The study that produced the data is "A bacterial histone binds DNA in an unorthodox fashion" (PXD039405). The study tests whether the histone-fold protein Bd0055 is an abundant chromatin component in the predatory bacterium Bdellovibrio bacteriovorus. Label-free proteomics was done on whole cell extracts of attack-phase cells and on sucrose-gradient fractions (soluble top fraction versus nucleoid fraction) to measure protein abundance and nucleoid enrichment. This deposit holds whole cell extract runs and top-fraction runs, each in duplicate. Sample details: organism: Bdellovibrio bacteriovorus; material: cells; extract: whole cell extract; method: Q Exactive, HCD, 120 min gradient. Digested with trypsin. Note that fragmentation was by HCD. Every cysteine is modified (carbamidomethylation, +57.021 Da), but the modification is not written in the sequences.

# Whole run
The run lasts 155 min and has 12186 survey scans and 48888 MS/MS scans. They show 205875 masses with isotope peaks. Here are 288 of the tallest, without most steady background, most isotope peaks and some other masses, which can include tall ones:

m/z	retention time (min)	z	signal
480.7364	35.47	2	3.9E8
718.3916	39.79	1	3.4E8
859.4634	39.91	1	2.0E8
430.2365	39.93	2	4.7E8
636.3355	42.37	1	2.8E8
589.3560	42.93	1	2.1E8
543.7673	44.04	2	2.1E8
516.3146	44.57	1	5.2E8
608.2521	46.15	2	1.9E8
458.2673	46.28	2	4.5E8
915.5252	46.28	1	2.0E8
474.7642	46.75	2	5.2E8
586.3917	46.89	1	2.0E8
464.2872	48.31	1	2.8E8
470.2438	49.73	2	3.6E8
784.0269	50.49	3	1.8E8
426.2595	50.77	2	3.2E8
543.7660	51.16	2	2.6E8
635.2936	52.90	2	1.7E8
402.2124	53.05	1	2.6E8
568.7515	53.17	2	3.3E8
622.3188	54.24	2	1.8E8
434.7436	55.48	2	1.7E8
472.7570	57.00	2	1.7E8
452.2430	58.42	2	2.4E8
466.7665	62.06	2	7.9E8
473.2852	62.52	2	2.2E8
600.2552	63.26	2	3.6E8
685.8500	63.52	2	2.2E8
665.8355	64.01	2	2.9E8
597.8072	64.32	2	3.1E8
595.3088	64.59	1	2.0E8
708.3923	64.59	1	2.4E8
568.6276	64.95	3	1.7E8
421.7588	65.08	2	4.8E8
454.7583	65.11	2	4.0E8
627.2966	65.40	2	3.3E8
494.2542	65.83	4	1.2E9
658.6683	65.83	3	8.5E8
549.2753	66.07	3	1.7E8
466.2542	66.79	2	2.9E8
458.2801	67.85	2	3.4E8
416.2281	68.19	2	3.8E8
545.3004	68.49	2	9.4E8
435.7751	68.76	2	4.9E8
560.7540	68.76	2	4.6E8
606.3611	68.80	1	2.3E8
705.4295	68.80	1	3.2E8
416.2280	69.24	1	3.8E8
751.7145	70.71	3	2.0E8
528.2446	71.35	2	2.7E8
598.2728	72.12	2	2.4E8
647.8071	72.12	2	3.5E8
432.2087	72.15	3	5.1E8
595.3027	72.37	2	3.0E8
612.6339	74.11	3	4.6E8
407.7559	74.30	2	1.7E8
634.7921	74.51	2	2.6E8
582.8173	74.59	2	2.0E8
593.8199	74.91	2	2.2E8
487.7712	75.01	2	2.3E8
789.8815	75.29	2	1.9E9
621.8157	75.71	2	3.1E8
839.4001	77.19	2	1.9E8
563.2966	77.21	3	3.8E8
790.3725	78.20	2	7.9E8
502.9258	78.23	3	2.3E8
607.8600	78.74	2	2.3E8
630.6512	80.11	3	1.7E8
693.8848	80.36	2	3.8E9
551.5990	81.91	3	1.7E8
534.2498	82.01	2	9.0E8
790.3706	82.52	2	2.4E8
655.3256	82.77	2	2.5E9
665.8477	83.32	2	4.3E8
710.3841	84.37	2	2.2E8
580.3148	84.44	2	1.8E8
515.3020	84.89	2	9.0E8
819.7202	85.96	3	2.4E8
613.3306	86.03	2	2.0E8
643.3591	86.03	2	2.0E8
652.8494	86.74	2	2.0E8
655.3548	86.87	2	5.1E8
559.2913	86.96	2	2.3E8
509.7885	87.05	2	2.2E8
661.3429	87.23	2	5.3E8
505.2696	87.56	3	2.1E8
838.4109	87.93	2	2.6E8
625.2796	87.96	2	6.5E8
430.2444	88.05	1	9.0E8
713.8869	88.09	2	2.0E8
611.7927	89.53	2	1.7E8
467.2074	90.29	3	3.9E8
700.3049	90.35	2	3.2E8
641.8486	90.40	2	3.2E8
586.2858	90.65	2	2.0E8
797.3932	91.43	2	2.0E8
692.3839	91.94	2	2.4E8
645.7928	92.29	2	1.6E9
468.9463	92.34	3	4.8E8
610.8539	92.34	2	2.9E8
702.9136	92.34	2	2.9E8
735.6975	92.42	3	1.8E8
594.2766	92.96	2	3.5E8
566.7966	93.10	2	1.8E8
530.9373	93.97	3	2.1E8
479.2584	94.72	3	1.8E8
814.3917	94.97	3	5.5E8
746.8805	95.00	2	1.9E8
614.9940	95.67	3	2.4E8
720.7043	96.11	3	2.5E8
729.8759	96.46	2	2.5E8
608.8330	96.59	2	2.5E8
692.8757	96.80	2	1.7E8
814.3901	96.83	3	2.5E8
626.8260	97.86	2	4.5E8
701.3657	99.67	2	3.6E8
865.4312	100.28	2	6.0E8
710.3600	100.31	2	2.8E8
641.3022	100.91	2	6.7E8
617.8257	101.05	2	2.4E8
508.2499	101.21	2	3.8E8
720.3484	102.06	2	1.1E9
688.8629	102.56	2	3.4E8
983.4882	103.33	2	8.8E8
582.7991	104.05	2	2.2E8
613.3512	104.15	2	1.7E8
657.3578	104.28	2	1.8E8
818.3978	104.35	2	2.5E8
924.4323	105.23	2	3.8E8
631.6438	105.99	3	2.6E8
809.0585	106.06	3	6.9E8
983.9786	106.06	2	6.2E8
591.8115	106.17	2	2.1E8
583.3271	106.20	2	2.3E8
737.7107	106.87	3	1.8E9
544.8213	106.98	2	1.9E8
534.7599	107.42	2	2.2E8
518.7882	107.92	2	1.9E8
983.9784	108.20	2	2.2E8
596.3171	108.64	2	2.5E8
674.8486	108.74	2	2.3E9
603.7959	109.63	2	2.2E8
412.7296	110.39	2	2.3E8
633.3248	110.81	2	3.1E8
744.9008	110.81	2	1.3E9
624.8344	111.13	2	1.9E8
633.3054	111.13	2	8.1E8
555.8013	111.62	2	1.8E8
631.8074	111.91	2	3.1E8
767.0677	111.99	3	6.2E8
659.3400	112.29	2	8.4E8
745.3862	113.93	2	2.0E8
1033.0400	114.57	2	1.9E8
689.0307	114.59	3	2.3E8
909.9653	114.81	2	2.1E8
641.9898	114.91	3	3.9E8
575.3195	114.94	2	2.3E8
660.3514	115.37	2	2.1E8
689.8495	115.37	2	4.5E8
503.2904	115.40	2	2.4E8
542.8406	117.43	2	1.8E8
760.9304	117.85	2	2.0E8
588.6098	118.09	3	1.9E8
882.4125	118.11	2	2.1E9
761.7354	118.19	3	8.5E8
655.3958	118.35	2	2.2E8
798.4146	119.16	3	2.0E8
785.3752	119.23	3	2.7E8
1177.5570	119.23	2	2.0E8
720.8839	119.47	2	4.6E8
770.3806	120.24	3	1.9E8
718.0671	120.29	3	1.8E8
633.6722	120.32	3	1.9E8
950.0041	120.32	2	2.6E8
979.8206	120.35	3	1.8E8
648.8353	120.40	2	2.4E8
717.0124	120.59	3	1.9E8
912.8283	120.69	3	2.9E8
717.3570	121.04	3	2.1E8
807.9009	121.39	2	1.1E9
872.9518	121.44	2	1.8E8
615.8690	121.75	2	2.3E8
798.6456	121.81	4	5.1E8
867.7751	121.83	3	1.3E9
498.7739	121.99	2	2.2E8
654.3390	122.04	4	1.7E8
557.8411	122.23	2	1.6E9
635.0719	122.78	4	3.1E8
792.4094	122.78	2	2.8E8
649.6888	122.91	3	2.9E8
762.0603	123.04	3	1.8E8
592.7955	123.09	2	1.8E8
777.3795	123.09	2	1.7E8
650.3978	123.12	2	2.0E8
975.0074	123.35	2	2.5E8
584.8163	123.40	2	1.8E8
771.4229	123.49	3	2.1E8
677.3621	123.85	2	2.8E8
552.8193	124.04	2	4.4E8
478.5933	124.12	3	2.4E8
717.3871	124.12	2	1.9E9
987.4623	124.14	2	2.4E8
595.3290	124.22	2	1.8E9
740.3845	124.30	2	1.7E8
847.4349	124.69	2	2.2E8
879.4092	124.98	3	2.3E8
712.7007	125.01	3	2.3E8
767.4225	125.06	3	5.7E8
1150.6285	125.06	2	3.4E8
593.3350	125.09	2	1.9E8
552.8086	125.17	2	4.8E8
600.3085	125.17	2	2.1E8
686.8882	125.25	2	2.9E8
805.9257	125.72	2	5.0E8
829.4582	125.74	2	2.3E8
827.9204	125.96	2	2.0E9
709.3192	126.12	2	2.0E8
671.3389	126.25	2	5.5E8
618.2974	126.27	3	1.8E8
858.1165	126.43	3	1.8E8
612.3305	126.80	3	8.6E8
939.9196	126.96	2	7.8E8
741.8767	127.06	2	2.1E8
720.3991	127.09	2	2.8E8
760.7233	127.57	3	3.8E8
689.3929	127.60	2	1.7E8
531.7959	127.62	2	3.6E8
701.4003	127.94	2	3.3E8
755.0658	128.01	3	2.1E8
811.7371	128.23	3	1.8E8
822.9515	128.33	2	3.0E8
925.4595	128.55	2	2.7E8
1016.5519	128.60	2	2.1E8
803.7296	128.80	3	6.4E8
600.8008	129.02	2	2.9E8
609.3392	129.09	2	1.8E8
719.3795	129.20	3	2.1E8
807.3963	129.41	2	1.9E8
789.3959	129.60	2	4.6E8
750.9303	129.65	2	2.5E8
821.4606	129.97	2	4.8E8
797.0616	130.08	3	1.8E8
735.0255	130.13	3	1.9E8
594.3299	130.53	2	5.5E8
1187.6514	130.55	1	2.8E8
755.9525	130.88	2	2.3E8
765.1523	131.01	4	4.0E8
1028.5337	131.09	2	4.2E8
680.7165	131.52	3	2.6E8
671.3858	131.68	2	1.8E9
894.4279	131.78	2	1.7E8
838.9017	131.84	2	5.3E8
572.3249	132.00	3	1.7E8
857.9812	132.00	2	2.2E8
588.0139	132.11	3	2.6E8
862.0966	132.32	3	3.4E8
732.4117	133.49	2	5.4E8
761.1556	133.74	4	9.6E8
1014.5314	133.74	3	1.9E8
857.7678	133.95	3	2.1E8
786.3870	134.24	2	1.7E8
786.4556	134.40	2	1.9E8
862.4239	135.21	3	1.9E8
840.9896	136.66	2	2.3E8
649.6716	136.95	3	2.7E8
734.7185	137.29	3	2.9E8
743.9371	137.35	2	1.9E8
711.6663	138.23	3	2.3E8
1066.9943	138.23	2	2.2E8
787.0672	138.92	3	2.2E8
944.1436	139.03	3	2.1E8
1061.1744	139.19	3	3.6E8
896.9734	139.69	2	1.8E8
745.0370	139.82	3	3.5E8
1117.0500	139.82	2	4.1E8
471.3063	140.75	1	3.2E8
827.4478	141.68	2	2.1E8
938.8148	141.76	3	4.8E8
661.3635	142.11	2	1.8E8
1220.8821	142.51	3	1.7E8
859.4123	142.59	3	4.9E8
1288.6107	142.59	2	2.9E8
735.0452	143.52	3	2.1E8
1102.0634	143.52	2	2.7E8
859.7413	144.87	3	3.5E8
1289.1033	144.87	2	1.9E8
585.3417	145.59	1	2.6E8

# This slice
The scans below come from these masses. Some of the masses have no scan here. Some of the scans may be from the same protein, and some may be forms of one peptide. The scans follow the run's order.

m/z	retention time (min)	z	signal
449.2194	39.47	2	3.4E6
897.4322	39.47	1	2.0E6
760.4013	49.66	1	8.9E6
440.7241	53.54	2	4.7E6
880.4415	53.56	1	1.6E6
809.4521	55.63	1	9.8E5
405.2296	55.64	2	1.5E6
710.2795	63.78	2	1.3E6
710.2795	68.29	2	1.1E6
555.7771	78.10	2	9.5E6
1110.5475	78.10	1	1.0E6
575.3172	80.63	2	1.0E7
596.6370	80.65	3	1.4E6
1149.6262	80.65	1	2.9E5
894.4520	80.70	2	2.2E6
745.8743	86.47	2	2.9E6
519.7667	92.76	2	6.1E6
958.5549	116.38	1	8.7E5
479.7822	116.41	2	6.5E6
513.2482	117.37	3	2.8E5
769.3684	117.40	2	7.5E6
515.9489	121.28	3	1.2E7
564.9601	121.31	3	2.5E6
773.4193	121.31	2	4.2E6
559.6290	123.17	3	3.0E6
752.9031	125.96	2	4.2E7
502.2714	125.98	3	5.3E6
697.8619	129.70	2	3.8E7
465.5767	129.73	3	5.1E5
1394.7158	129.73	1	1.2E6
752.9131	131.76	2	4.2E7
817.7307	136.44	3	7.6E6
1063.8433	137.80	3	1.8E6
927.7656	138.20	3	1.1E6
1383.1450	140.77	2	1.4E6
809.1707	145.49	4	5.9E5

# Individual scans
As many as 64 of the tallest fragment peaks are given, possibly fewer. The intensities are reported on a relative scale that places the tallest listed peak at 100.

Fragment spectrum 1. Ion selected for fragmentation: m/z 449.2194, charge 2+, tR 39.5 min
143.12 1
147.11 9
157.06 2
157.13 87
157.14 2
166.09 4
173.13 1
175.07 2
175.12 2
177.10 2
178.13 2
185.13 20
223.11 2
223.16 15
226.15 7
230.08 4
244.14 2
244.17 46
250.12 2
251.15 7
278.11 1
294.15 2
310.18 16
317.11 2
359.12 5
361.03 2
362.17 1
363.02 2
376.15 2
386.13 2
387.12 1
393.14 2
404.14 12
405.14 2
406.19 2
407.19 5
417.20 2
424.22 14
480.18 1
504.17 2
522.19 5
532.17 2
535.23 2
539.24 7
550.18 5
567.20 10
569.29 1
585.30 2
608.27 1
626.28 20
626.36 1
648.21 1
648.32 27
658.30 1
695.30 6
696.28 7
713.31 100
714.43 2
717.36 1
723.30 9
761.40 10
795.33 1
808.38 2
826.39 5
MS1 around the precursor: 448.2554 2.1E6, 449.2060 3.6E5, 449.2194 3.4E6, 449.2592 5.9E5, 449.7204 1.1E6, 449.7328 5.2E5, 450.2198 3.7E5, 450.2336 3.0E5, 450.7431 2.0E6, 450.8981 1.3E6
Labelled peaks: y1 at 147.11; y2 at 310.18; y3 at 424.22; y4 at 539.24; y5 at 626.28; y6 at 713.31; y7 at 826.39; b2 at 185.13; y3-NH3 at 407.19; y5-H2O at 608.27; y6-H2O at 695.30; y6-NH3 at 696.28; y7-H2O at 808.38; a2 at 157.13; a3 at 244.17; internal SS-H2O at 157.06; internal SS at 175.07; internal DN at 230.08; internal NY-CO at 250.12; internal NY at 278.11; internal SDN at 317.11; internal DNY at 393.14; internal SSDN at 404.14
Sequence: ALSSDNYK 0.99

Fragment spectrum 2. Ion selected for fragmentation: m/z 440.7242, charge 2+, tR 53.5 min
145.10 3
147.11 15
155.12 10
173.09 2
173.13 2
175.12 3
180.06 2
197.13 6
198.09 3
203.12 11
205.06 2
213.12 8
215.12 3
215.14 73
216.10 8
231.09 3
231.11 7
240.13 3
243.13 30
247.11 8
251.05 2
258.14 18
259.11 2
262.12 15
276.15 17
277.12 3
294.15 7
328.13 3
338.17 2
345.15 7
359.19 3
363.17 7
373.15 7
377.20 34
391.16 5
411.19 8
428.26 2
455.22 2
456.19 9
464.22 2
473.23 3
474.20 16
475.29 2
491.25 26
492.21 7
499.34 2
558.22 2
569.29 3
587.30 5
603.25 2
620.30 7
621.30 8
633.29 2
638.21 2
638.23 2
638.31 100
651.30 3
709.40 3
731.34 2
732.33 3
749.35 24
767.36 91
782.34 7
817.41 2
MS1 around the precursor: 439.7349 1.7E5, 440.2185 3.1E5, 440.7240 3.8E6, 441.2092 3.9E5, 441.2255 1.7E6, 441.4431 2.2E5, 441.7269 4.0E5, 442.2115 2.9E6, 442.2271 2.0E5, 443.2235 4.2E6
Labelled peaks: y1 at 147.11; y2 at 276.15; y3 at 377.20; y4 at 491.25; y5 at 638.31; y6 at 767.36; b2 at 243.13; y2-H2O at 258.14; y3-H2O at 359.19; y4-H2O at 473.23; y5-H2O at 620.30; y6-H2O at 749.35; a2 at 215.14; internal NT-H2O at 198.09; internal NT at 216.10; internal EF-H2O at 259.11; internal FN at 262.12; internal EF at 277.12; internal FNT-H2O at 345.15; internal FNT at 363.17; internal EFN-H2O at 373.15; internal EFN at 391.16; internal EFNT at 492.21
Sequence: IEFNTEK 0.99

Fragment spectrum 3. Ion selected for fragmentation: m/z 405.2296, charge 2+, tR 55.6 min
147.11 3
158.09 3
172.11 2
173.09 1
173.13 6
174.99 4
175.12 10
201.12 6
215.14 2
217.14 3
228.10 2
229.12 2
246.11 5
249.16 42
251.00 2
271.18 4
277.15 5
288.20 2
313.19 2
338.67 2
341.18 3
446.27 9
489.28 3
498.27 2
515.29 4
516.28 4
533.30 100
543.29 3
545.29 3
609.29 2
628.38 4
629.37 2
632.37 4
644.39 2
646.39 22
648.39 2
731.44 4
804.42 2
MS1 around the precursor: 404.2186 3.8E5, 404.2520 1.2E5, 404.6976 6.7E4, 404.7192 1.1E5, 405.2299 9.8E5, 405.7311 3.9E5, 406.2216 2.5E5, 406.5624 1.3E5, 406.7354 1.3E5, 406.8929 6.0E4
Labelled peaks: y1 at 175.12; y2 at 288.20; y4 at 446.27; y5 at 533.30; y6 at 646.39; b2 at 277.15; y1-NH3 at 158.09; y2-NH3 at 271.18; y5-H2O at 515.29; y5-NH3 at 516.28; y6-H2O at 628.38; a2 at 249.16; internal LS-CO at 173.13; internal LS at 201.12; internal TL at 215.14; internal SGT-H2O at 228.10; internal SGT at 246.11
Sequence: YLSGTLR 0.98

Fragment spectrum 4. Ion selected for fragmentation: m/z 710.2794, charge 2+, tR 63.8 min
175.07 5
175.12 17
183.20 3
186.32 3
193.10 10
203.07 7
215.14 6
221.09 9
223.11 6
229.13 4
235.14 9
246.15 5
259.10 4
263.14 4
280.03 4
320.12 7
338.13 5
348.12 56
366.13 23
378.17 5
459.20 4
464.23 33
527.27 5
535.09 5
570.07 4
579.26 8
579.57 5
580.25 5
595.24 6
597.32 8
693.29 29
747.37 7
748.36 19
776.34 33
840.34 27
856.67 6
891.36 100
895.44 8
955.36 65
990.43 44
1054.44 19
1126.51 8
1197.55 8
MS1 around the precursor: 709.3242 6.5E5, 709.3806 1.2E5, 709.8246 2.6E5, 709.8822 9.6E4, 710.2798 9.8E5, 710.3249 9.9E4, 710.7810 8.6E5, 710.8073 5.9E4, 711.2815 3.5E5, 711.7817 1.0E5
Labelled peaks: y1 at 175.12; y2 at 246.15; y4 at 464.23; y5 at 579.26; y6 at 693.29; y7 at 840.34; y8 at 955.36; y9 at 1054.44; b2 at 203.07; b3 at 366.13; y2-NH3 at 229.13; y8-CH4SO at 891.36; y9-CH4SO at 990.43; b3-H2O at 348.12; a2 at 175.07; a3 at 338.13; internal YV-CO at 235.14; internal YV at 263.14; internal YVD at 378.17
Sequence: DSYVDM(+15.99)NDSMAR 0.99

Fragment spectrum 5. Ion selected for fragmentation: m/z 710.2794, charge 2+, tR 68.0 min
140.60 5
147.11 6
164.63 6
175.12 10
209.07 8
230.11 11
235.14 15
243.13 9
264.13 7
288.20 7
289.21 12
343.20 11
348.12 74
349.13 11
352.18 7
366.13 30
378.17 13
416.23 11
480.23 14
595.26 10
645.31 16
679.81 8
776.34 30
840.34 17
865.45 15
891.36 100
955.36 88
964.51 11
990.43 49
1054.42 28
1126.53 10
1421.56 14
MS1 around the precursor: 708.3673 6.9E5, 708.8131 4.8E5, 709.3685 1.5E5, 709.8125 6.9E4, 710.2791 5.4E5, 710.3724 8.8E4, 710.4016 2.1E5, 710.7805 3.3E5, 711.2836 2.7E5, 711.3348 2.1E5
The same precursor as scan 4, but 4 min later. A modification may sit on another residue here, which would move the fragments between the two sites. Recurring here: scan 4's b3, y1, y7, y8 and y9.
Labelled peaks: y1 at 175.12; y4 at 480.23; y7 at 840.34; y8 at 955.36; y9 at 1054.42; b3 at 366.13; y4-CH4SO at 416.23; y7-CH4SO at 776.34; y8-CH4SO at 891.36; y9-CH4SO at 990.43; b3-H2O at 348.12; internal YVD at 378.17
Sequence: DSYVDMNDSM(+15.99)AR 0.99

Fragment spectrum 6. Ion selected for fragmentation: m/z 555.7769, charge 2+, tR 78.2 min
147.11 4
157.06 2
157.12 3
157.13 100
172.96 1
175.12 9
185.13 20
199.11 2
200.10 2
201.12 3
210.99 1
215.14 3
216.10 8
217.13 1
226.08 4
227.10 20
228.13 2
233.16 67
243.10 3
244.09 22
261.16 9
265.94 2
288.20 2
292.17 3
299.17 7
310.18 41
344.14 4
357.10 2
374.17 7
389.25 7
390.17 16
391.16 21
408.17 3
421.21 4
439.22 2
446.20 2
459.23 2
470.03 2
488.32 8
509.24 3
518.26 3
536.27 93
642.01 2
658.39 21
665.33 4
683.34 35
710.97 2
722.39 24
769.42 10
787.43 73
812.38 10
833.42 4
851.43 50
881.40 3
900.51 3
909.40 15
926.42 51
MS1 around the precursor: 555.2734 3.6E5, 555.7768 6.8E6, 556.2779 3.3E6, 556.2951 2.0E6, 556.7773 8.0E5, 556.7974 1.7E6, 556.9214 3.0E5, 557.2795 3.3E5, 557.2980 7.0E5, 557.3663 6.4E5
Labelled peaks: y1 at 147.11; y2 at 310.18; y3 at 439.22; y4 at 536.27; y5 at 683.34; y6 at 812.38; y7 at 926.42; b2 at 185.13; b3 at 299.17; y2-H2O at 292.17; y3-H2O at 421.21; y4-H2O at 518.26; y5-H2O at 665.33; y7-NH3 at 909.40; a2 at 157.13; internal PE-CO at 199.11; internal NE-CO at 216.10; internal NE-H2O at 226.08; internal PE at 227.10; internal IN at 228.13; internal NE at 244.09; internal EFP at 374.17; internal PEY at 390.17; internal NEF at 391.16
Sequence: AINEFPEYK 0.99

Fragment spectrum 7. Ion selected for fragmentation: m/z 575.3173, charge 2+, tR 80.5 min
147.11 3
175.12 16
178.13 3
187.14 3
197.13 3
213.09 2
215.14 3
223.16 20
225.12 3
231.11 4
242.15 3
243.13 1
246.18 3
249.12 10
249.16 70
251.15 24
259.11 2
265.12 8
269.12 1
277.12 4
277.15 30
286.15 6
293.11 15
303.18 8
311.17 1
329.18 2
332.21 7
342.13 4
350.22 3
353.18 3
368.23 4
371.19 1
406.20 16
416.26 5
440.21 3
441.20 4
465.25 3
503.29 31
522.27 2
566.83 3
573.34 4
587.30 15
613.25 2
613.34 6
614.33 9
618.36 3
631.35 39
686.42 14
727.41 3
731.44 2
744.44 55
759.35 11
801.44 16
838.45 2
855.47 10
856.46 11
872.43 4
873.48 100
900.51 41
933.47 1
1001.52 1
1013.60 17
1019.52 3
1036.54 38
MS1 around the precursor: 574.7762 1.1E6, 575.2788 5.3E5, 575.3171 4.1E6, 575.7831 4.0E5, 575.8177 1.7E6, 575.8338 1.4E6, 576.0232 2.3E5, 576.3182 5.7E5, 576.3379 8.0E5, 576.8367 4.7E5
Labelled peaks: y1 at 175.12; y2 at 303.18; y3 at 416.26; y4 at 503.29; y5 at 631.35; y6 at 744.44; y7 at 873.48; y8 at 1036.54; b2 at 277.15; b3 at 406.20; y2-NH3 at 286.15; y5-H2O at 613.34; y5-NH3 at 614.33; y6-NH3 at 727.41; y7-H2O at 855.47; y8-NH3 at 1019.52; a2 at 249.16; internal EL-CO at 215.14; internal EL-H2O at 225.12; internal LQ at 242.15; internal EL at 243.13; internal YE-CO at 265.12; internal YE at 293.11; internal LQS-H2O at 311.17; internal LQS at 329.18; internal ELQ-H2O at 353.18; internal ELQ at 371.19
Sequence: IYELQSIQR 0.99
Probable second peptide in the scan: HLVDLSTPLR, 2+, precursor 575.83. Ions: b2 at 251.15; b3 at 350.22; b4 at 465.25; y5 at 573.34; y6 at 686.42; y7 at 801.44; y8 at 900.51; y9 at 1013.60

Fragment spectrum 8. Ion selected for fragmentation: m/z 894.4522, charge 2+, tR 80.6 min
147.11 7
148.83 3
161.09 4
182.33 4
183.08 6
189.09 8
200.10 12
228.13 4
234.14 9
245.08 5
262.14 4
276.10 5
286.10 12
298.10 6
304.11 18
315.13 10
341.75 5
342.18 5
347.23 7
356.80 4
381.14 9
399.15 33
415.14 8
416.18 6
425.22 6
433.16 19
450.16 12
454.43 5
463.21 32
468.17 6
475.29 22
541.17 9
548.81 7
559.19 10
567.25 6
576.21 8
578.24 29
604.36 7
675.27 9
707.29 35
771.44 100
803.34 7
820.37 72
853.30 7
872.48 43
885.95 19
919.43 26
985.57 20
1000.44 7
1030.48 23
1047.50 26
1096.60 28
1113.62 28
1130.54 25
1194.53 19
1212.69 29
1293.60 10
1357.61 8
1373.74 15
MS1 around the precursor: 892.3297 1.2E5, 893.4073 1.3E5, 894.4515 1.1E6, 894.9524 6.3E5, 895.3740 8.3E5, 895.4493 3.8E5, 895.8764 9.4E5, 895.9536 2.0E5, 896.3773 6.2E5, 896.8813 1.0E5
Labelled peaks: y1 at 147.11; y2 at 234.14; y3 at 347.23; y4 at 475.29; y7 at 771.44; y8 at 872.48; y9 at 985.57; y10 at 1113.62; y11 at 1212.69; b2 at 200.10; b3 at 315.13; b4 at 416.18; b5 at 576.21; b6 at 675.27; b7 at 803.34; y10-NH3 at 1096.60; b2-NH3 at 183.08; b3-NH3 at 298.10; b4-NH3 at 399.15; b5-NH3 at 559.19; b9-NH3 at 1000.44; internal VQ at 228.13; internal PAQQ at 425.22
Sequence: QADTCVQLTPAQQLSK 0.99

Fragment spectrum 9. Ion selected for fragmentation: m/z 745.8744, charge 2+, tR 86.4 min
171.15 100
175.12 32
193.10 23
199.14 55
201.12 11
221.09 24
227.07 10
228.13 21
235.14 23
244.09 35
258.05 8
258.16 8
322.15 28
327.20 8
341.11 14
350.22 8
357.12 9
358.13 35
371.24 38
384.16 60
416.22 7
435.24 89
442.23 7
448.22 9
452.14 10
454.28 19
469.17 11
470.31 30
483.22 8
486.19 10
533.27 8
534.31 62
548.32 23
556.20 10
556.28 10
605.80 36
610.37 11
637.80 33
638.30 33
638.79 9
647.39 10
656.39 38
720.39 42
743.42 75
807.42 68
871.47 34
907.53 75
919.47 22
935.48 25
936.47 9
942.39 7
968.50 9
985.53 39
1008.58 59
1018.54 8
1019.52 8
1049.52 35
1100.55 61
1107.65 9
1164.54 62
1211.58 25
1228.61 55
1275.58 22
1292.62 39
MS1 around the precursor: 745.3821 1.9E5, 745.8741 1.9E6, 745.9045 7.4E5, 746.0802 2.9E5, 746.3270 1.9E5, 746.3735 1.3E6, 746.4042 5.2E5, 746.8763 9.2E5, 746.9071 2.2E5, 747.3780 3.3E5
Labelled peaks: y1 at 175.12; y2 at 322.15; y3 at 435.24; y4 at 534.31; y5 at 720.39; y6 at 807.42; y7 at 935.48; y8 at 1049.52; y9 at 1164.54; y10 at 1292.62; b2 at 199.14; b3 at 327.20; b4 at 442.23; b5 at 556.28; y2-CH4SO at 258.16; y3-CH4SO at 371.24; y4-CH4SO at 470.31; y5-CH4SO at 656.39; y6-CH4SO at 743.42; y7-CH4SO at 871.47; y9-CH4SO at 1100.55; y10-CH4SO at 1228.61; y10-NH3 at 1275.58; y10-H2O^2 at 637.80; y10-NH3^2 at 638.30; a2 at 171.15; internal VQ at 228.13; internal QD at 244.09; internal QDN at 358.13; internal QDNQ at 486.19
Sequence: VVQDNQSWVLM(+15.99)R 0.99

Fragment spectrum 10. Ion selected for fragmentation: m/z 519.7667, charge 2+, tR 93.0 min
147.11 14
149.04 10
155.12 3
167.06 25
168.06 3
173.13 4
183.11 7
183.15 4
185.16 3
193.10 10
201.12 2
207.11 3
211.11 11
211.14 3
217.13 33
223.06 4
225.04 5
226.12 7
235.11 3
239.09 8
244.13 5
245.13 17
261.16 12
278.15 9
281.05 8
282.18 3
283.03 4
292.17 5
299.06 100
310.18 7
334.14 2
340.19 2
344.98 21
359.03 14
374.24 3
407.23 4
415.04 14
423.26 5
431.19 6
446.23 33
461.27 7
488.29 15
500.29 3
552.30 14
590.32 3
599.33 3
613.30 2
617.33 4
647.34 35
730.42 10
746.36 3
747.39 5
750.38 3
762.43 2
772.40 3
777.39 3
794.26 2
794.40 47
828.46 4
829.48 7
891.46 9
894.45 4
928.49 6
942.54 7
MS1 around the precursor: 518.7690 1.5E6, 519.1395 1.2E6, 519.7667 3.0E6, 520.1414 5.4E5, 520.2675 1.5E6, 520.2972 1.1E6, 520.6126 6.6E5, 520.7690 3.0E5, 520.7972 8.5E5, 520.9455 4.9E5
Labelled peaks: y1 at 147.11; y2 at 261.16; y3 at 374.24; y4 at 461.27; y5 at 590.32; y6 at 647.34; y7 at 794.40; y8 at 891.46; y8^2 at 446.23; b2 at 245.13; y2-NH3 at 244.13; a2 at 217.13; internal FGE at 334.14; internal PFGE at 431.19
Sequence: FPFGESLNK 0.99

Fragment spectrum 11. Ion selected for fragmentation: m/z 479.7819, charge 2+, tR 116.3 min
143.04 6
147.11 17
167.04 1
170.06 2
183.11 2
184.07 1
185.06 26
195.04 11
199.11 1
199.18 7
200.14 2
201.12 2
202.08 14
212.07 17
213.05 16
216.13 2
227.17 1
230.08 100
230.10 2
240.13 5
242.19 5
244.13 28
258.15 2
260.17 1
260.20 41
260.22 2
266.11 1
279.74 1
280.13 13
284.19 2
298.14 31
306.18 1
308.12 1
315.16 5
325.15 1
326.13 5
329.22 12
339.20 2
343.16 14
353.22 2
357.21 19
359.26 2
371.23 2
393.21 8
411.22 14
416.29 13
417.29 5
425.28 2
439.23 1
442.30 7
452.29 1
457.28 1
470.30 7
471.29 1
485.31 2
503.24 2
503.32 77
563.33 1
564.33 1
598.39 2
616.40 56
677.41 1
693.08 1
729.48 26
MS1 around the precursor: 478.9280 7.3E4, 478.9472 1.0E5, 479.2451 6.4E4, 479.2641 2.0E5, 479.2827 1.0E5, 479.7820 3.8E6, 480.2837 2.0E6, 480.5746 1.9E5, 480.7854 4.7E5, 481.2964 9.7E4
Labelled peaks: y1 at 147.11; y2 at 260.20; y3 at 359.26; y4 at 416.29; y5 at 503.32; y6 at 616.40; y7 at 729.48; b2 at 230.08; b3 at 343.16; y2-H2O at 242.19; y5-H2O at 485.31; y6-H2O at 598.39; b2-H2O at 212.07; b2-NH3 at 213.05; b3-H2O at 325.15; b3-NH3 at 326.13; a2 at 202.08; a3 at 315.16; internal LS-H2O at 183.11; internal LL-CO at 199.18; internal LS at 201.12; internal LL at 227.17; internal LSG-H2O at 240.13; internal SGV at 244.13; internal LSG at 258.15; internal LSGV at 357.21; internal LLSG at 371.23
Sequence: DNLLSGVLK 0.99

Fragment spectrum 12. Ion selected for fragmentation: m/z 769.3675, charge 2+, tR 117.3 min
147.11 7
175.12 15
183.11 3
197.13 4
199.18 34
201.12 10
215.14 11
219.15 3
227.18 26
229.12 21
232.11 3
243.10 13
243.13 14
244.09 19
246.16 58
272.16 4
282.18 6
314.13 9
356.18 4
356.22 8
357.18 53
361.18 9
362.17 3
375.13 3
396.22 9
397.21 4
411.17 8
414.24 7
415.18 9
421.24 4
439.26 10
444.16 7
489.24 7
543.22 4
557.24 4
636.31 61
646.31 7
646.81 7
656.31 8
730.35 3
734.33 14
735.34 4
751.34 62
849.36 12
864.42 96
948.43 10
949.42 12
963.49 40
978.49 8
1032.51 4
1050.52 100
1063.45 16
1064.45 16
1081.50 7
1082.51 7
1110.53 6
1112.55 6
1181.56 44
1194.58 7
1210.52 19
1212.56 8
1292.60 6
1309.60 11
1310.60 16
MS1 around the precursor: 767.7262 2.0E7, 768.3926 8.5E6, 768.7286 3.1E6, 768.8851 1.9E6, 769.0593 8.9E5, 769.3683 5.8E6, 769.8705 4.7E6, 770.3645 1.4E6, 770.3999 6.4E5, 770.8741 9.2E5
Labelled peaks: y1 at 175.12; y2 at 246.16; y3 at 361.18; y4 at 489.24; y5 at 636.31; y6 at 751.34; y7 at 864.42; y8 at 963.49; y9 at 1050.52; y10 at 1181.56; b2 at 229.12; b3 at 357.18; y9-H2O at 1032.51; y11-H2O^2 at 646.31; b5-H2O at 557.24; a2 at 201.12; internal DQ at 244.09; internal DQM at 375.13; y11-H2O^2 M+1 at 646.81
Sequence: LDQMSVIDFQDAR 0.99

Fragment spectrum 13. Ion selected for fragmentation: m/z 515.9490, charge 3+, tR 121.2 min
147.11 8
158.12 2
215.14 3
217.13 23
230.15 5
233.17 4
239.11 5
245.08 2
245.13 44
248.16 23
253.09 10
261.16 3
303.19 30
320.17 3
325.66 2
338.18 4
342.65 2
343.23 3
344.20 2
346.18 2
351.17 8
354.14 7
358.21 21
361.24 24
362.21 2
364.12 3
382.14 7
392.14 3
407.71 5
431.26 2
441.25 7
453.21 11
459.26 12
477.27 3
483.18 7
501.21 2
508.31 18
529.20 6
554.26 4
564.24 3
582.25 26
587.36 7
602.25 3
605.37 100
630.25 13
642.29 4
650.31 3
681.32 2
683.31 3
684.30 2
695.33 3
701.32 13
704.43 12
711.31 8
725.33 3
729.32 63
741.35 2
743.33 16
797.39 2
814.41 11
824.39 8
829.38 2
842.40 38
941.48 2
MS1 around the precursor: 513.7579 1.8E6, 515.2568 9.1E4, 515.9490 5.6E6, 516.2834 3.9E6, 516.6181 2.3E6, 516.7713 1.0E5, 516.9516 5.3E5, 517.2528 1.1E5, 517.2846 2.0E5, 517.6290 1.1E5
Labelled peaks: y1 at 147.11; y2 at 248.16; y3 at 361.24; y4 at 508.31; y5 at 605.37; y5^2 at 303.19; y6 at 704.43; b3 at 338.18; b4 at 453.21; b5 at 582.25; b6 at 729.32; b7 at 842.40; b8 at 941.48; y2-H2O at 230.15; y3-H2O at 343.23; y5-H2O at 587.36; b3-H2O at 320.17; b5-H2O at 564.24; b6-H2O at 711.31; b7-H2O at 824.39; a5 at 554.26; a6 at 701.32; a7 at 814.41; internal LT at 215.14; internal PF-CO at 217.13; internal FL-CO at 233.17; internal TH at 239.11; internal DE at 245.08; internal PF at 245.13; internal HD at 253.09; internal FL at 261.16; internal VPF at 344.20; internal THD at 354.14; internal PFL at 358.21; internal FLT at 362.21; internal HDE-H2O at 364.12; internal HDE at 382.14; internal DEF at 392.14; internal PFLT at 459.26; internal THDE at 483.18; internal HDEF at 529.20
Sequence: VTHDEFLVPFLTK 0.99

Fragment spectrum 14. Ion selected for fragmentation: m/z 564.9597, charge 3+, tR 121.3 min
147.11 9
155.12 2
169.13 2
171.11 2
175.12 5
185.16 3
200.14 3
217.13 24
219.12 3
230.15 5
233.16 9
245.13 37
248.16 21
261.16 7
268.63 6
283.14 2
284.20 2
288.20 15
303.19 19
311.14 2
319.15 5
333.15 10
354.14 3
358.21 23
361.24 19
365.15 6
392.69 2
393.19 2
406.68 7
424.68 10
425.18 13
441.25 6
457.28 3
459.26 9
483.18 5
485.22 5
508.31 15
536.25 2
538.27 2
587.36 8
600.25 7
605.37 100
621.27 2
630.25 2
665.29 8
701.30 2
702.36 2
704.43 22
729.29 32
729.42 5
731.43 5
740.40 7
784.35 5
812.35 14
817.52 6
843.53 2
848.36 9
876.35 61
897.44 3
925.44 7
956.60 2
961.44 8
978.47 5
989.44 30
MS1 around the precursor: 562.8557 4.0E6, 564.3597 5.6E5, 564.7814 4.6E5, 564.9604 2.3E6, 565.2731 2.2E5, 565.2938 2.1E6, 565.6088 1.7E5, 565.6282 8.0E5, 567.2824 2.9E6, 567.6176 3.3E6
Against scan 13, the neutral mass is about 147.03 Da heavier. The peaks in common include scan 13's y1, y2, y3, y4, y5, y5^2 and y6. Shifted by that mass: that scan's b3 to 485.22 (b4 here), b4 to 600.25 (b5 here), b5 to 729.29 (b6 here), b6 to 876.35 (b7 here), b7 to 989.44 (b8 here).
Labelled peaks: y1 at 147.11; y2 at 248.16; y3 at 361.24; y4 at 508.31; y5 at 605.37; y5^2 at 303.19; y6 at 704.43; y7 at 817.52; b4 at 485.22; b5 at 600.25; b6 at 729.29; b6^2 at 365.15; b7 at 876.35; b8 at 989.44; y2-H2O at 230.15; y5-H2O at 587.36; b5-CH4SO at 536.25; b6-CH4SO at 665.29; b7-CH4SO at 812.35; b8-CH4SO at 925.44; a2 at 219.12; a7 at 848.36; a8 at 961.44; internal PF-CO at 217.13; internal FL-CO at 233.16; internal PF at 245.13; internal FL at 261.16; internal THD at 354.14; internal PFL at 358.21; internal FLVP at 457.28; internal PFLT at 459.26; internal THDE at 483.18
Sequence: M(+15.99)VTHDEFLVPFLTK 0.99

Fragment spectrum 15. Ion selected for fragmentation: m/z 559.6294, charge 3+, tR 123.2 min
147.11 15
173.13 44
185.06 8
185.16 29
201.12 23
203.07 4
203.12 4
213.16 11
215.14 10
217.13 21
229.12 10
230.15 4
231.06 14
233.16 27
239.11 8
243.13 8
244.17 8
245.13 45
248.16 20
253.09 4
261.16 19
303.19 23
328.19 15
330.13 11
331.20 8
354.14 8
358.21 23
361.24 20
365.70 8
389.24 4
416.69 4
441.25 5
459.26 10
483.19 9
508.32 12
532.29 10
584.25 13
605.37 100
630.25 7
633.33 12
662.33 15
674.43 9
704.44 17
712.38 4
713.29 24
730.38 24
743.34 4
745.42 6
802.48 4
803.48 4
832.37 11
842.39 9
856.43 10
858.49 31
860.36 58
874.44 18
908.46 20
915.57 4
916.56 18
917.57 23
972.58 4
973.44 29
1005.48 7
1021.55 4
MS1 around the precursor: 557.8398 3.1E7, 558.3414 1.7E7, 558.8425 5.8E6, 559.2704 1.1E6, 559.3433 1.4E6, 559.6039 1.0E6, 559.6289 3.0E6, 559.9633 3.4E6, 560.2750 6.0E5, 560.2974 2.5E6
Compared with scan 14, this peptide measures about 15.99 Da lighter. Recurring here: that scan's y1, y2, y3, y4, y5, y5^2 and y6. Shifted by that mass: that scan's b5 to 584.25, b6 to 713.29, b7 to 860.36, b8 to 973.44.
Labelled peaks: y1 at 147.11; y2 at 248.16; y3 at 361.24; y4 at 508.32; y5 at 605.37; y5^2 at 303.19; y6 at 704.44; b5 at 584.25; b6 at 713.29; b7 at 860.36; b8 at 973.44; y2-H2O at 230.15; a2 at 203.12; a7 at 832.37; internal THD at 354.14; internal PFL at 358.21; internal PFLT at 459.26; internal THDE at 483.19
Sequence: MVTHDEFLVPFLTK 0.99

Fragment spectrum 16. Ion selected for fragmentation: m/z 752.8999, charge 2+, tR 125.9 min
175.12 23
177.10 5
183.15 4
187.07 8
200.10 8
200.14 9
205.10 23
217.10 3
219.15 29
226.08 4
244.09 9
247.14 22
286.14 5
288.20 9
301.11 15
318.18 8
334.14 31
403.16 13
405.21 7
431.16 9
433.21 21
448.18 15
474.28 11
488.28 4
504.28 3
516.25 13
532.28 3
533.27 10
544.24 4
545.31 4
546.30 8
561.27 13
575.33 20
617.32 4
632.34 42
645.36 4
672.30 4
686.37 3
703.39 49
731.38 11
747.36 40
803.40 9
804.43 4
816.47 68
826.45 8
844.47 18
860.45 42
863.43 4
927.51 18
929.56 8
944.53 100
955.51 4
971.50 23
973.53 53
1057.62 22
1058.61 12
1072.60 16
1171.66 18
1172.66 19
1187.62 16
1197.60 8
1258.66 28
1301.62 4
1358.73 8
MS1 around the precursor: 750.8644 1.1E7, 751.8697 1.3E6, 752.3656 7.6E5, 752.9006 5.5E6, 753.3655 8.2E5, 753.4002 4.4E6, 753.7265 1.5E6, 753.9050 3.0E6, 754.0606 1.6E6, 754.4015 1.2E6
Labelled peaks: y1 at 175.12; y4 at 488.28; y5 at 545.31; y6 at 632.34; y7 at 747.36; y8 at 860.45; y9 at 973.53; y10 at 1072.60; y11 at 1187.62; y12 at 1258.66; b2 at 247.14; b3 at 318.18; b4 at 433.21; b5 at 532.28; b6 at 645.36; a2 at 219.15; a4 at 405.21; internal ADV at 286.14
Sequence: VFADVLIDSGALER 0.90
Probable second peptide in the scan: FGENIQIQTWLR, 2+, precursor 752.90. Ions: b2 at 205.10; y2 at 288.20; b3 at 334.14; b4 at 448.18; y3 at 474.28; b5 at 561.27; y4 at 575.33; y5 at 703.39; y6 at 816.47; y7 at 944.53; y8 at 1057.62; y9 at 1171.66

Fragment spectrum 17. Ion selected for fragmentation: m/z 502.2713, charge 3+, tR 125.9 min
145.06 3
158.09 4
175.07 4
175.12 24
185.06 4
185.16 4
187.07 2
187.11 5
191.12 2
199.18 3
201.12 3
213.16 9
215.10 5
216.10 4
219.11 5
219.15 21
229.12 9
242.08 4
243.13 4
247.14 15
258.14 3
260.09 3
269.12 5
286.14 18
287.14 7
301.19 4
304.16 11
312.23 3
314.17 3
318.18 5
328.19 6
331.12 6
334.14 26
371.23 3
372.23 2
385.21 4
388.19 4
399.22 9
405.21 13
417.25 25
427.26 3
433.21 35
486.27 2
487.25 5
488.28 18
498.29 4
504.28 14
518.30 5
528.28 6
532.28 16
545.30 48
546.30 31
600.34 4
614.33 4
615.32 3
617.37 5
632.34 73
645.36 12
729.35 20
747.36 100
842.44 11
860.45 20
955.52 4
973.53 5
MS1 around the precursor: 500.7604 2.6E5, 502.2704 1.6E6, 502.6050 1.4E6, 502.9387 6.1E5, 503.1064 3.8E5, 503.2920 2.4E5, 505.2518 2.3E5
The same neutral mass as scan 16, at another charge and at about the same time. Recurring here: scan 16's b6, y1, y4, y5, y6, y7, y8 and y9.
Labelled peaks: y1 at 175.12; y2 at 304.16; y3 at 417.25; y4 at 488.28; y5 at 545.30; y6 at 632.34; y7 at 747.36; y8 at 860.45; y9 at 973.53; b2 at 247.14; b3 at 318.18; b4 at 433.21; b5 at 532.28; b6 at 645.36; y1-NH3 at 158.09; y2-NH3 at 287.14; y5-NH3 at 528.28; y6-H2O at 614.33; y7-H2O at 729.35; y8-H2O at 842.44; y9-H2O at 955.52; a2 at 219.15; a4 at 405.21; a5 at 504.28; a6 at 617.37; internal SG at 145.06; internal VL-CO at 185.16; internal AD at 187.07; internal DV-CO at 187.11; internal FA-CO at 191.12; internal ID-CO at 201.12; internal VL at 213.16; internal DV at 215.10; internal SGA at 216.10; internal FA at 219.11; internal ID at 229.12; internal DSG-H2O at 242.08; internal LE at 243.13; internal DSG at 260.09; internal ADV at 286.14; internal ALE at 314.17; internal DVL at 328.19; internal DSGA at 331.12; internal FAD at 334.14; internal ADVL at 399.22
Sequence: VFADVLIDSGALER 0.99

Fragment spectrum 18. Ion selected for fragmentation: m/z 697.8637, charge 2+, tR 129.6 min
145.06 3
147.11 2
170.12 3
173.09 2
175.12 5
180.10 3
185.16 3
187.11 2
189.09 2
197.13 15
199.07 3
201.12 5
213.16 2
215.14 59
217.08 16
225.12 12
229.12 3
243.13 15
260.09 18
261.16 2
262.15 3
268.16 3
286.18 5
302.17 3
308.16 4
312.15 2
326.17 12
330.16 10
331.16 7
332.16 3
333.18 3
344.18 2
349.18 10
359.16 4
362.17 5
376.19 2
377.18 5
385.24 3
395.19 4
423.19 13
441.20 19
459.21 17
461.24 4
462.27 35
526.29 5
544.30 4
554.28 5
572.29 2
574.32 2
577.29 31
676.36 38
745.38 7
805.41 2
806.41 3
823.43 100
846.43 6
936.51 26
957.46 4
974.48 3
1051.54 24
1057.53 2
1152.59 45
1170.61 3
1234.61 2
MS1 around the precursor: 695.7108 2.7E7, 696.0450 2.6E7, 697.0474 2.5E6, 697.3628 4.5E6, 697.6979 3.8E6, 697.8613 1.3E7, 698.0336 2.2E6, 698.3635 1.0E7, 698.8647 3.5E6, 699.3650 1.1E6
Labelled peaks: y1 at 175.12; y2 at 262.15; y3 at 349.18; y4 at 462.27; y5 at 577.29; y6 at 676.36; y7 at 823.43; y8 at 936.51; y9 at 1051.54; y10 at 1152.59; b2 at 243.13; b3 at 344.18; b4 at 459.21; b5 at 572.29; y3-NH3 at 332.16; y7-H2O at 805.41; y7-NH3 at 806.41; b2-H2O at 225.12; b3-H2O at 326.17; b4-H2O at 441.20; b5-H2O at 554.28; a2 at 215.14; a5 at 544.30; internal TD-CO at 189.09; internal TD-H2O at 199.07; internal IS at 201.12; internal TD at 217.08; internal DI at 229.12; internal IF at 261.16; internal ITD-H2O at 312.15; internal ITD at 330.16; internal FVD at 362.17; internal DIF at 376.19
Sequence: EITDIFVDISSR 0.99
Probable second peptide in the scan: SGDVLTALVLM(+15.99)QTGNIQADK, 3+, precursor 697.36. Ions: b2 at 145.06; y1 at 147.11; b3 at 260.09; y3 at 333.18; b4 at 359.16; y4 at 461.24; y5 at 574.32; y7 at 745.38; y8 at 846.43; y9 at 974.48; y11 at 1234.61

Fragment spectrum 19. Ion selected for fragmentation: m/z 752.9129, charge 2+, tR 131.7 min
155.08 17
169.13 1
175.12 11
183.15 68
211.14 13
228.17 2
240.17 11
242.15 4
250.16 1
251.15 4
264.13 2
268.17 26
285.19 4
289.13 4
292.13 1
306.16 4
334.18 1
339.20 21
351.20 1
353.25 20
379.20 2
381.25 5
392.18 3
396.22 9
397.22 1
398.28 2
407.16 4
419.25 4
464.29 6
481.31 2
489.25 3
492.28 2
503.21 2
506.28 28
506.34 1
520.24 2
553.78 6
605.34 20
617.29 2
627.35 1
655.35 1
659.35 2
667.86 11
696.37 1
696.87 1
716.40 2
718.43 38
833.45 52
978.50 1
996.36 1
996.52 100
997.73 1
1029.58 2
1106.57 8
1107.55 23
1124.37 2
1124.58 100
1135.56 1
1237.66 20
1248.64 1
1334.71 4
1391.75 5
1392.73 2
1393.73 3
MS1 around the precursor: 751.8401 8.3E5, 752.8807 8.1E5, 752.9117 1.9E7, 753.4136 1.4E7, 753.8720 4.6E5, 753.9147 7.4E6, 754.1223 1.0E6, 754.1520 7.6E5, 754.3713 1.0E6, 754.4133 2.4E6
Labelled peaks: y1 at 175.12; y2 at 306.16; y3 at 419.25; y4 at 506.28; y5 at 605.34; y6 at 718.43; y7 at 833.45; y8 at 996.52; y9 at 1124.58; y10 at 1237.66; y11 at 1334.71; y11^2 at 667.86; y12^2 at 696.37; b3 at 268.17; b4 at 381.25; y2-NH3 at 289.13; y4-NH3 at 489.25; y6-NH3^2 at 351.20; y8-H2O at 978.50; y9-H2O at 1106.57; y9-NH3 at 1107.55; y9-H2O^2 at 553.78; y11-NH3^2 at 659.35; b3-H2O at 250.16; b5-NH3 at 492.28; a3 at 240.17; a4 at 353.25; internal GP at 155.08; internal PI-CO at 183.15; internal PI at 211.14; internal IQ at 242.15; internal QY-CO at 264.13; internal QY at 292.13; internal PIQ at 339.20; internal YDL at 392.18; internal GPIQ at 396.22; internal QYD at 407.16; internal PIQYD at 617.29; y12^2 M+1 at 696.87
Sequence: LGPIQYDLVSLMR 0.99

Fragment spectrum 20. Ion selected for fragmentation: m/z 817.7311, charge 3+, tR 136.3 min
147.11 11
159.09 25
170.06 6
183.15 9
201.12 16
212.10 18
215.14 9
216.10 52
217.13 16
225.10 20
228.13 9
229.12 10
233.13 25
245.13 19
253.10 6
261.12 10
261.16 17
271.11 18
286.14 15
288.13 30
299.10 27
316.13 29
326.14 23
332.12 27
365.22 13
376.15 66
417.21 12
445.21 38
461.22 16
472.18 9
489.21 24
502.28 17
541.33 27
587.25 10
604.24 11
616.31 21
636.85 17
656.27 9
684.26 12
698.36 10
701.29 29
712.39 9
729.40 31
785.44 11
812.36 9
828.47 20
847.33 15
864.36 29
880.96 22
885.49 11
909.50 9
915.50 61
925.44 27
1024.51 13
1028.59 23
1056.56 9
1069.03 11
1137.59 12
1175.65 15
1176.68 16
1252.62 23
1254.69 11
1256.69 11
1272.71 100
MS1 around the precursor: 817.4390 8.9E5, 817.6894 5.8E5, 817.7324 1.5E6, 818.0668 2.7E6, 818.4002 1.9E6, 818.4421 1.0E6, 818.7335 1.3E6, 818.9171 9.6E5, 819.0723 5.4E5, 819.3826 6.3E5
Labelled peaks: y1 at 147.11; y3 at 365.22; y4 at 502.28; y5 at 616.31; y6 at 729.40; y7 at 828.47; y8 at 915.50; y9 at 1028.59; y10 at 1175.65; y11 at 1272.71; y11^2 at 636.85; y15^2 at 880.96; b2 at 316.13; y2-NH3 at 201.12; y11-H2O at 1254.69; a2 at 288.13; internal PNN at 326.14; internal PYD at 376.15; internal PNNY at 489.21; internal PYDPN at 587.25; internal PYDPNN at 701.29; immonium W at 159.09
Sequence: WEPYDPNNYPFLSVLNHFAK 0.99

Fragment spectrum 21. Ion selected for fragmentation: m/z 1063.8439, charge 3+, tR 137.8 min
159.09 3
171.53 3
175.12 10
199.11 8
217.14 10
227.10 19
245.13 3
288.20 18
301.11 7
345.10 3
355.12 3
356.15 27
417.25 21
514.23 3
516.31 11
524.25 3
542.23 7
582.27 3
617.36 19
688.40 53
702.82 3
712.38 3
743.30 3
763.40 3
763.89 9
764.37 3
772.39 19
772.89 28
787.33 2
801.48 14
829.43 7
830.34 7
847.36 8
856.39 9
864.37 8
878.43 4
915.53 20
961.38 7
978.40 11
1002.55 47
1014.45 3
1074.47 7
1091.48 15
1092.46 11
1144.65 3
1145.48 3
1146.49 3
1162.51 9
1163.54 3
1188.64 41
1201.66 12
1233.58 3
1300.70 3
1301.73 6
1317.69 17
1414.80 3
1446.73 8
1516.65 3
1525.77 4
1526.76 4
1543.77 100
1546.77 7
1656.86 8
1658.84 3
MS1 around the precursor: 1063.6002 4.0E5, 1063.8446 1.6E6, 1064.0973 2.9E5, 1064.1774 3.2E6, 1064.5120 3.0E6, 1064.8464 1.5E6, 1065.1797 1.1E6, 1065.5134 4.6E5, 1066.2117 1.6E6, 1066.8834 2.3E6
Labelled peaks: y1 at 175.12; y2 at 288.20; y3 at 417.25; y4 at 516.31; y5 at 617.36; y6 at 688.40; y7 at 801.48; y8 at 915.53; y9 at 1002.55; y10 at 1188.64; y11 at 1317.69; y12 at 1446.73; y13 at 1543.77; y13^2 at 772.39; y14 at 1656.86; b2 at 245.13; b8 at 978.40; b9 at 1091.48; b10 at 1162.51; y13-H2O at 1525.77; y13-NH3 at 1526.76; y13-H2O^2 at 763.40; y13-NH3^2 at 763.89; b8-NH3 at 961.38; b9-NH3 at 1074.47; b10-NH3 at 1145.48; b14-NH3 at 1516.65; a2 at 217.14; internal PE-CO at 199.11; internal PE at 227.10; internal NGE at 301.11; internal NDD at 345.10; internal PEE at 356.15; internal PEEW at 542.23; internal PEEWSN at 743.30; immonium W at 159.09; y13^2 M+1 at 772.89; b10-NH3 M+1 at 1146.49
Sequence: MINDDFQNLAANGELPEEWSNIATVELR 0.99

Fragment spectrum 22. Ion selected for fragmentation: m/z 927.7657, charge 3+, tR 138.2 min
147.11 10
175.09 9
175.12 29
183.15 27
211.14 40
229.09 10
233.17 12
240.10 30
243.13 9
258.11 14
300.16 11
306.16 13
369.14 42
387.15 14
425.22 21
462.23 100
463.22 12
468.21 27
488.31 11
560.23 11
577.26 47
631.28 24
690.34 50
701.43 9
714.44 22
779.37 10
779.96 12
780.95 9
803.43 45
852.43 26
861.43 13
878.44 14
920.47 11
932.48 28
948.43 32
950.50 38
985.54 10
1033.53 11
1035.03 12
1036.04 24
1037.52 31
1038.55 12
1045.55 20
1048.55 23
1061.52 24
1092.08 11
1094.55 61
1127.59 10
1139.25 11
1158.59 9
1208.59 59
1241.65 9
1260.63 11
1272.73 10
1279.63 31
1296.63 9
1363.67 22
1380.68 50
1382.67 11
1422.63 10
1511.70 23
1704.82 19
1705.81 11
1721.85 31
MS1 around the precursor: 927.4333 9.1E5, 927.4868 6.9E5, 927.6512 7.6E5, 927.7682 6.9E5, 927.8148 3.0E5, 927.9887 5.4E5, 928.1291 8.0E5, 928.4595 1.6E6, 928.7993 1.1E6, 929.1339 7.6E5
Labelled peaks: y1 at 147.11; y4 at 488.31; y8 at 920.47; y9 at 1048.55; b12 at 1422.63; a2 at 306.16
Sequence: FWESQSQEASLEFYQM(+15.99)AVDEIVK as its M+1 isotope 0.45

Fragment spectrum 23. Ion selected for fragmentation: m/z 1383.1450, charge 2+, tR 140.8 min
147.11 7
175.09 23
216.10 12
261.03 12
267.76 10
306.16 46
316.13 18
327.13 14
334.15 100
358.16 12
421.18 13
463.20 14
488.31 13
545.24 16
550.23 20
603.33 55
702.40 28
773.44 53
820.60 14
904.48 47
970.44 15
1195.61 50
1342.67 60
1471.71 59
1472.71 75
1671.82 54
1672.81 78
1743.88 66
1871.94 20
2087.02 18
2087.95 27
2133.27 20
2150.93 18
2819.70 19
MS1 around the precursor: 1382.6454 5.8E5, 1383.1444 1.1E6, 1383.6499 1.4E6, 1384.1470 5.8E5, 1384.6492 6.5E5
Labelled peaks: y1 at 147.11; y4 at 488.31; y5 at 603.33; y6 at 702.40; y7 at 773.44; y8 at 904.48; y10 at 1195.61; y11 at 1342.67; y12 at 1471.71; y14 at 1671.82; b2 at 334.15; b3 at 463.20; b4 at 550.23; a2 at 306.16; internal SQ at 216.10; internal WE at 316.13; internal DEI at 358.16; y12 M+1 at 1472.71; y14 M+1 at 1672.81
Sequence: FWESQSQEASLEFYQMAVDEIVK as its M+1 isotope 0.98

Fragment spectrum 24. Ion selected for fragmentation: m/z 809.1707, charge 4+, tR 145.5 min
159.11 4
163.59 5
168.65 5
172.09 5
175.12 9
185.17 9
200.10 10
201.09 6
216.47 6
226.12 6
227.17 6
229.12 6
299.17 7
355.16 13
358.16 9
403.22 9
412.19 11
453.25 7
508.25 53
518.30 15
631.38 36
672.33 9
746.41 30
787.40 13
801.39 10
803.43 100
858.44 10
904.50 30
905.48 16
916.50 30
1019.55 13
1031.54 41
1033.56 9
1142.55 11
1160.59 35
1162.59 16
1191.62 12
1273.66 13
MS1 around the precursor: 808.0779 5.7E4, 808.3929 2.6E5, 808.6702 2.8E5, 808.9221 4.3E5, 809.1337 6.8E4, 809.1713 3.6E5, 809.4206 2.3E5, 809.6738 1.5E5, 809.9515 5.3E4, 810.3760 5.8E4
Labelled peaks: y1 at 175.12; y4 at 518.30; y5 at 631.38; y6 at 746.41; y7 at 803.43; y8 at 916.50; y9 at 1031.54; y10 at 1160.59; y11 at 1273.66; b5 at 508.25; b8^2 at 403.22; b9 at 904.50; b16^2 at 801.39; y10-H2O at 1142.55; b8-H2O at 787.40; internal AQ at 200.10; internal PQ at 226.12; internal LL at 227.17; internal DL at 229.12; internal PQE at 355.16; internal LED at 358.16; internal PQEG at 412.19
Sequence: N(+0.98)GVHVPTVVAQSPQEGLMLLEDLGDLTLER as its M+2 isotope 0.90

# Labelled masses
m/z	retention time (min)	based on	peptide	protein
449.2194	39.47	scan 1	ALSSDNYK	Aminoglycoside phosphotransferase domain-containing protein (Q6MRD4)
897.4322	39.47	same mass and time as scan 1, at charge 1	ALSSDNYK	Aminoglycoside phosphotransferase domain-containing protein (Q6MRD4)
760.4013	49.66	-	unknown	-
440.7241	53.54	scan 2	IEFNTEK	Aminoglycoside phosphotransferase domain-containing protein (Q6MRD4)
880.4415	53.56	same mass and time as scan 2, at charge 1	IEFNTEK	Aminoglycoside phosphotransferase domain-containing protein (Q6MRD4)
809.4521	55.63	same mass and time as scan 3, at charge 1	YLSGTLR	Aminoglycoside phosphotransferase domain-containing protein (Q6MRD4)
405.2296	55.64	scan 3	YLSGTLR	Aminoglycoside phosphotransferase domain-containing protein (Q6MRD4)
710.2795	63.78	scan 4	DSYVDM(+15.99)NDSMAR	Aminoglycoside phosphotransferase domain-containing protein (Q6MRD4)
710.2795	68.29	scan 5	DSYVDMNDSM(+15.99)AR	Aminoglycoside phosphotransferase domain-containing protein (Q6MRD4)
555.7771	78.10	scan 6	AINEFPEYK	Aminoglycoside phosphotransferase domain-containing protein (Q6MRD4)
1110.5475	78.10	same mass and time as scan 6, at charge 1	AINEFPEYK	Aminoglycoside phosphotransferase domain-containing protein (Q6MRD4)
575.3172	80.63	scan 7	IYELQSIQR	Aminoglycoside phosphotransferase domain-containing protein (Q6MRD4)
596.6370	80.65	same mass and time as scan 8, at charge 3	QADTCVQLTPAQQLSK	Uncharacterized protein (Q6MPI0)
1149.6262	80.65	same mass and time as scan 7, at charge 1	IYELQSIQR	Aminoglycoside phosphotransferase domain-containing protein (Q6MRD4)
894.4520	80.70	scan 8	QADTCVQLTPAQQLSK	Uncharacterized protein (Q6MPI0)
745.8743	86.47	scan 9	VVQDNQSWVLM(+15.99)R	Aminoglycoside phosphotransferase domain-containing protein (Q6MRD4)
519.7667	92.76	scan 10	FPFGESLNK	Aminoglycoside phosphotransferase domain-containing protein (Q6MRD4)
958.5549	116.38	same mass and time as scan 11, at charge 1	DNLLSGVLK	Aminoglycoside phosphotransferase domain-containing protein (Q6MRD4)
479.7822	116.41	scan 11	DNLLSGVLK	Aminoglycoside phosphotransferase domain-containing protein (Q6MRD4)
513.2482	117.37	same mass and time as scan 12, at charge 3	LDQMSVIDFQDAR	Aminoglycoside phosphotransferase domain-containing protein (Q6MRD4)
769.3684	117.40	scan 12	LDQMSVIDFQDAR	Aminoglycoside phosphotransferase domain-containing protein (Q6MRD4)
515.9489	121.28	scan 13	VTHDEFLVPFLTK	Aminoglycoside phosphotransferase domain-containing protein (Q6MRD4)
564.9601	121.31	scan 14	M(+15.99)VTHDEFLVPFLTK	Aminoglycoside phosphotransferase domain-containing protein (Q6MRD4)
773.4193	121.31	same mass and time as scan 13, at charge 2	VTHDEFLVPFLTK	Aminoglycoside phosphotransferase domain-containing protein (Q6MRD4)
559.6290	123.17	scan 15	MVTHDEFLVPFLTK	Aminoglycoside phosphotransferase domain-containing protein (Q6MRD4)
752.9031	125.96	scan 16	VFADVLIDSGALER	Aminoglycoside phosphotransferase domain-containing protein (Q6MRD4)
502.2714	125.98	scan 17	VFADVLIDSGALER	Aminoglycoside phosphotransferase domain-containing protein (Q6MRD4)
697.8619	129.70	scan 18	EITDIFVDISSR	Aminoglycoside phosphotransferase domain-containing protein (Q6MRD4)
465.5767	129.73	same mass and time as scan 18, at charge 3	EITDIFVDISSR	Aminoglycoside phosphotransferase domain-containing protein (Q6MRD4)
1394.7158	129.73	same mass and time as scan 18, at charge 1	EITDIFVDISSR	Aminoglycoside phosphotransferase domain-containing protein (Q6MRD4)
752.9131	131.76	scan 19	LGPIQYDLVSLMR	Aminoglycoside phosphotransferase domain-containing protein (Q6MRD4)
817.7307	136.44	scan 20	WEPYDPNNYPFLSVLNHFAK	Aminoglycoside phosphotransferase domain-containing protein (Q6MRD4)
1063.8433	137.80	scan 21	MINDDFQNLAANGELPEEWSNIATVELR	Uncharacterized protein (Q6MPI0)
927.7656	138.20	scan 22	FWESQSQEASLEFYQM(+15.99)AVDEIVK as its M+1 isotope (only a guess)	Aminoglycoside phosphotransferase domain-containing protein (Q6MRD4), if the peptide is right
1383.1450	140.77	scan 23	FWESQSQEASLEFYQMAVDEIVK as its M+1 isotope	Aminoglycoside phosphotransferase domain-containing protein (Q6MRD4)
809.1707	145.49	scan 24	N(+0.98)GVHVPTVVAQSPQEGLMLLEDLGDLTLER as its M+2 isotope	Aminoglycoside phosphotransferase domain-containing protein (Q6MRD4)

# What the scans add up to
- Scans 1, 2, 3, 4, 5, 6, 7, 9, 10, 11, 12, 13, 14, 15, 16, 17, 18, 19, 20, 23 and 24: 18 peptides of Aminoglycoside phosphotransferase domain-containing protein (Bd0154, Q6MRD4). These scans cover residues 8-29, 45-106, 108-130, 147-153, 163-192, 214-251, 277-285, 308-314 and 319-341 of its 346 residues. Scan 22 may belong here too.
- Scans 8 and 21: 2 peptides of Uncharacterized protein (Bd0874, Q6MPI0). These scans cover residues 101-144 of its 247 residues.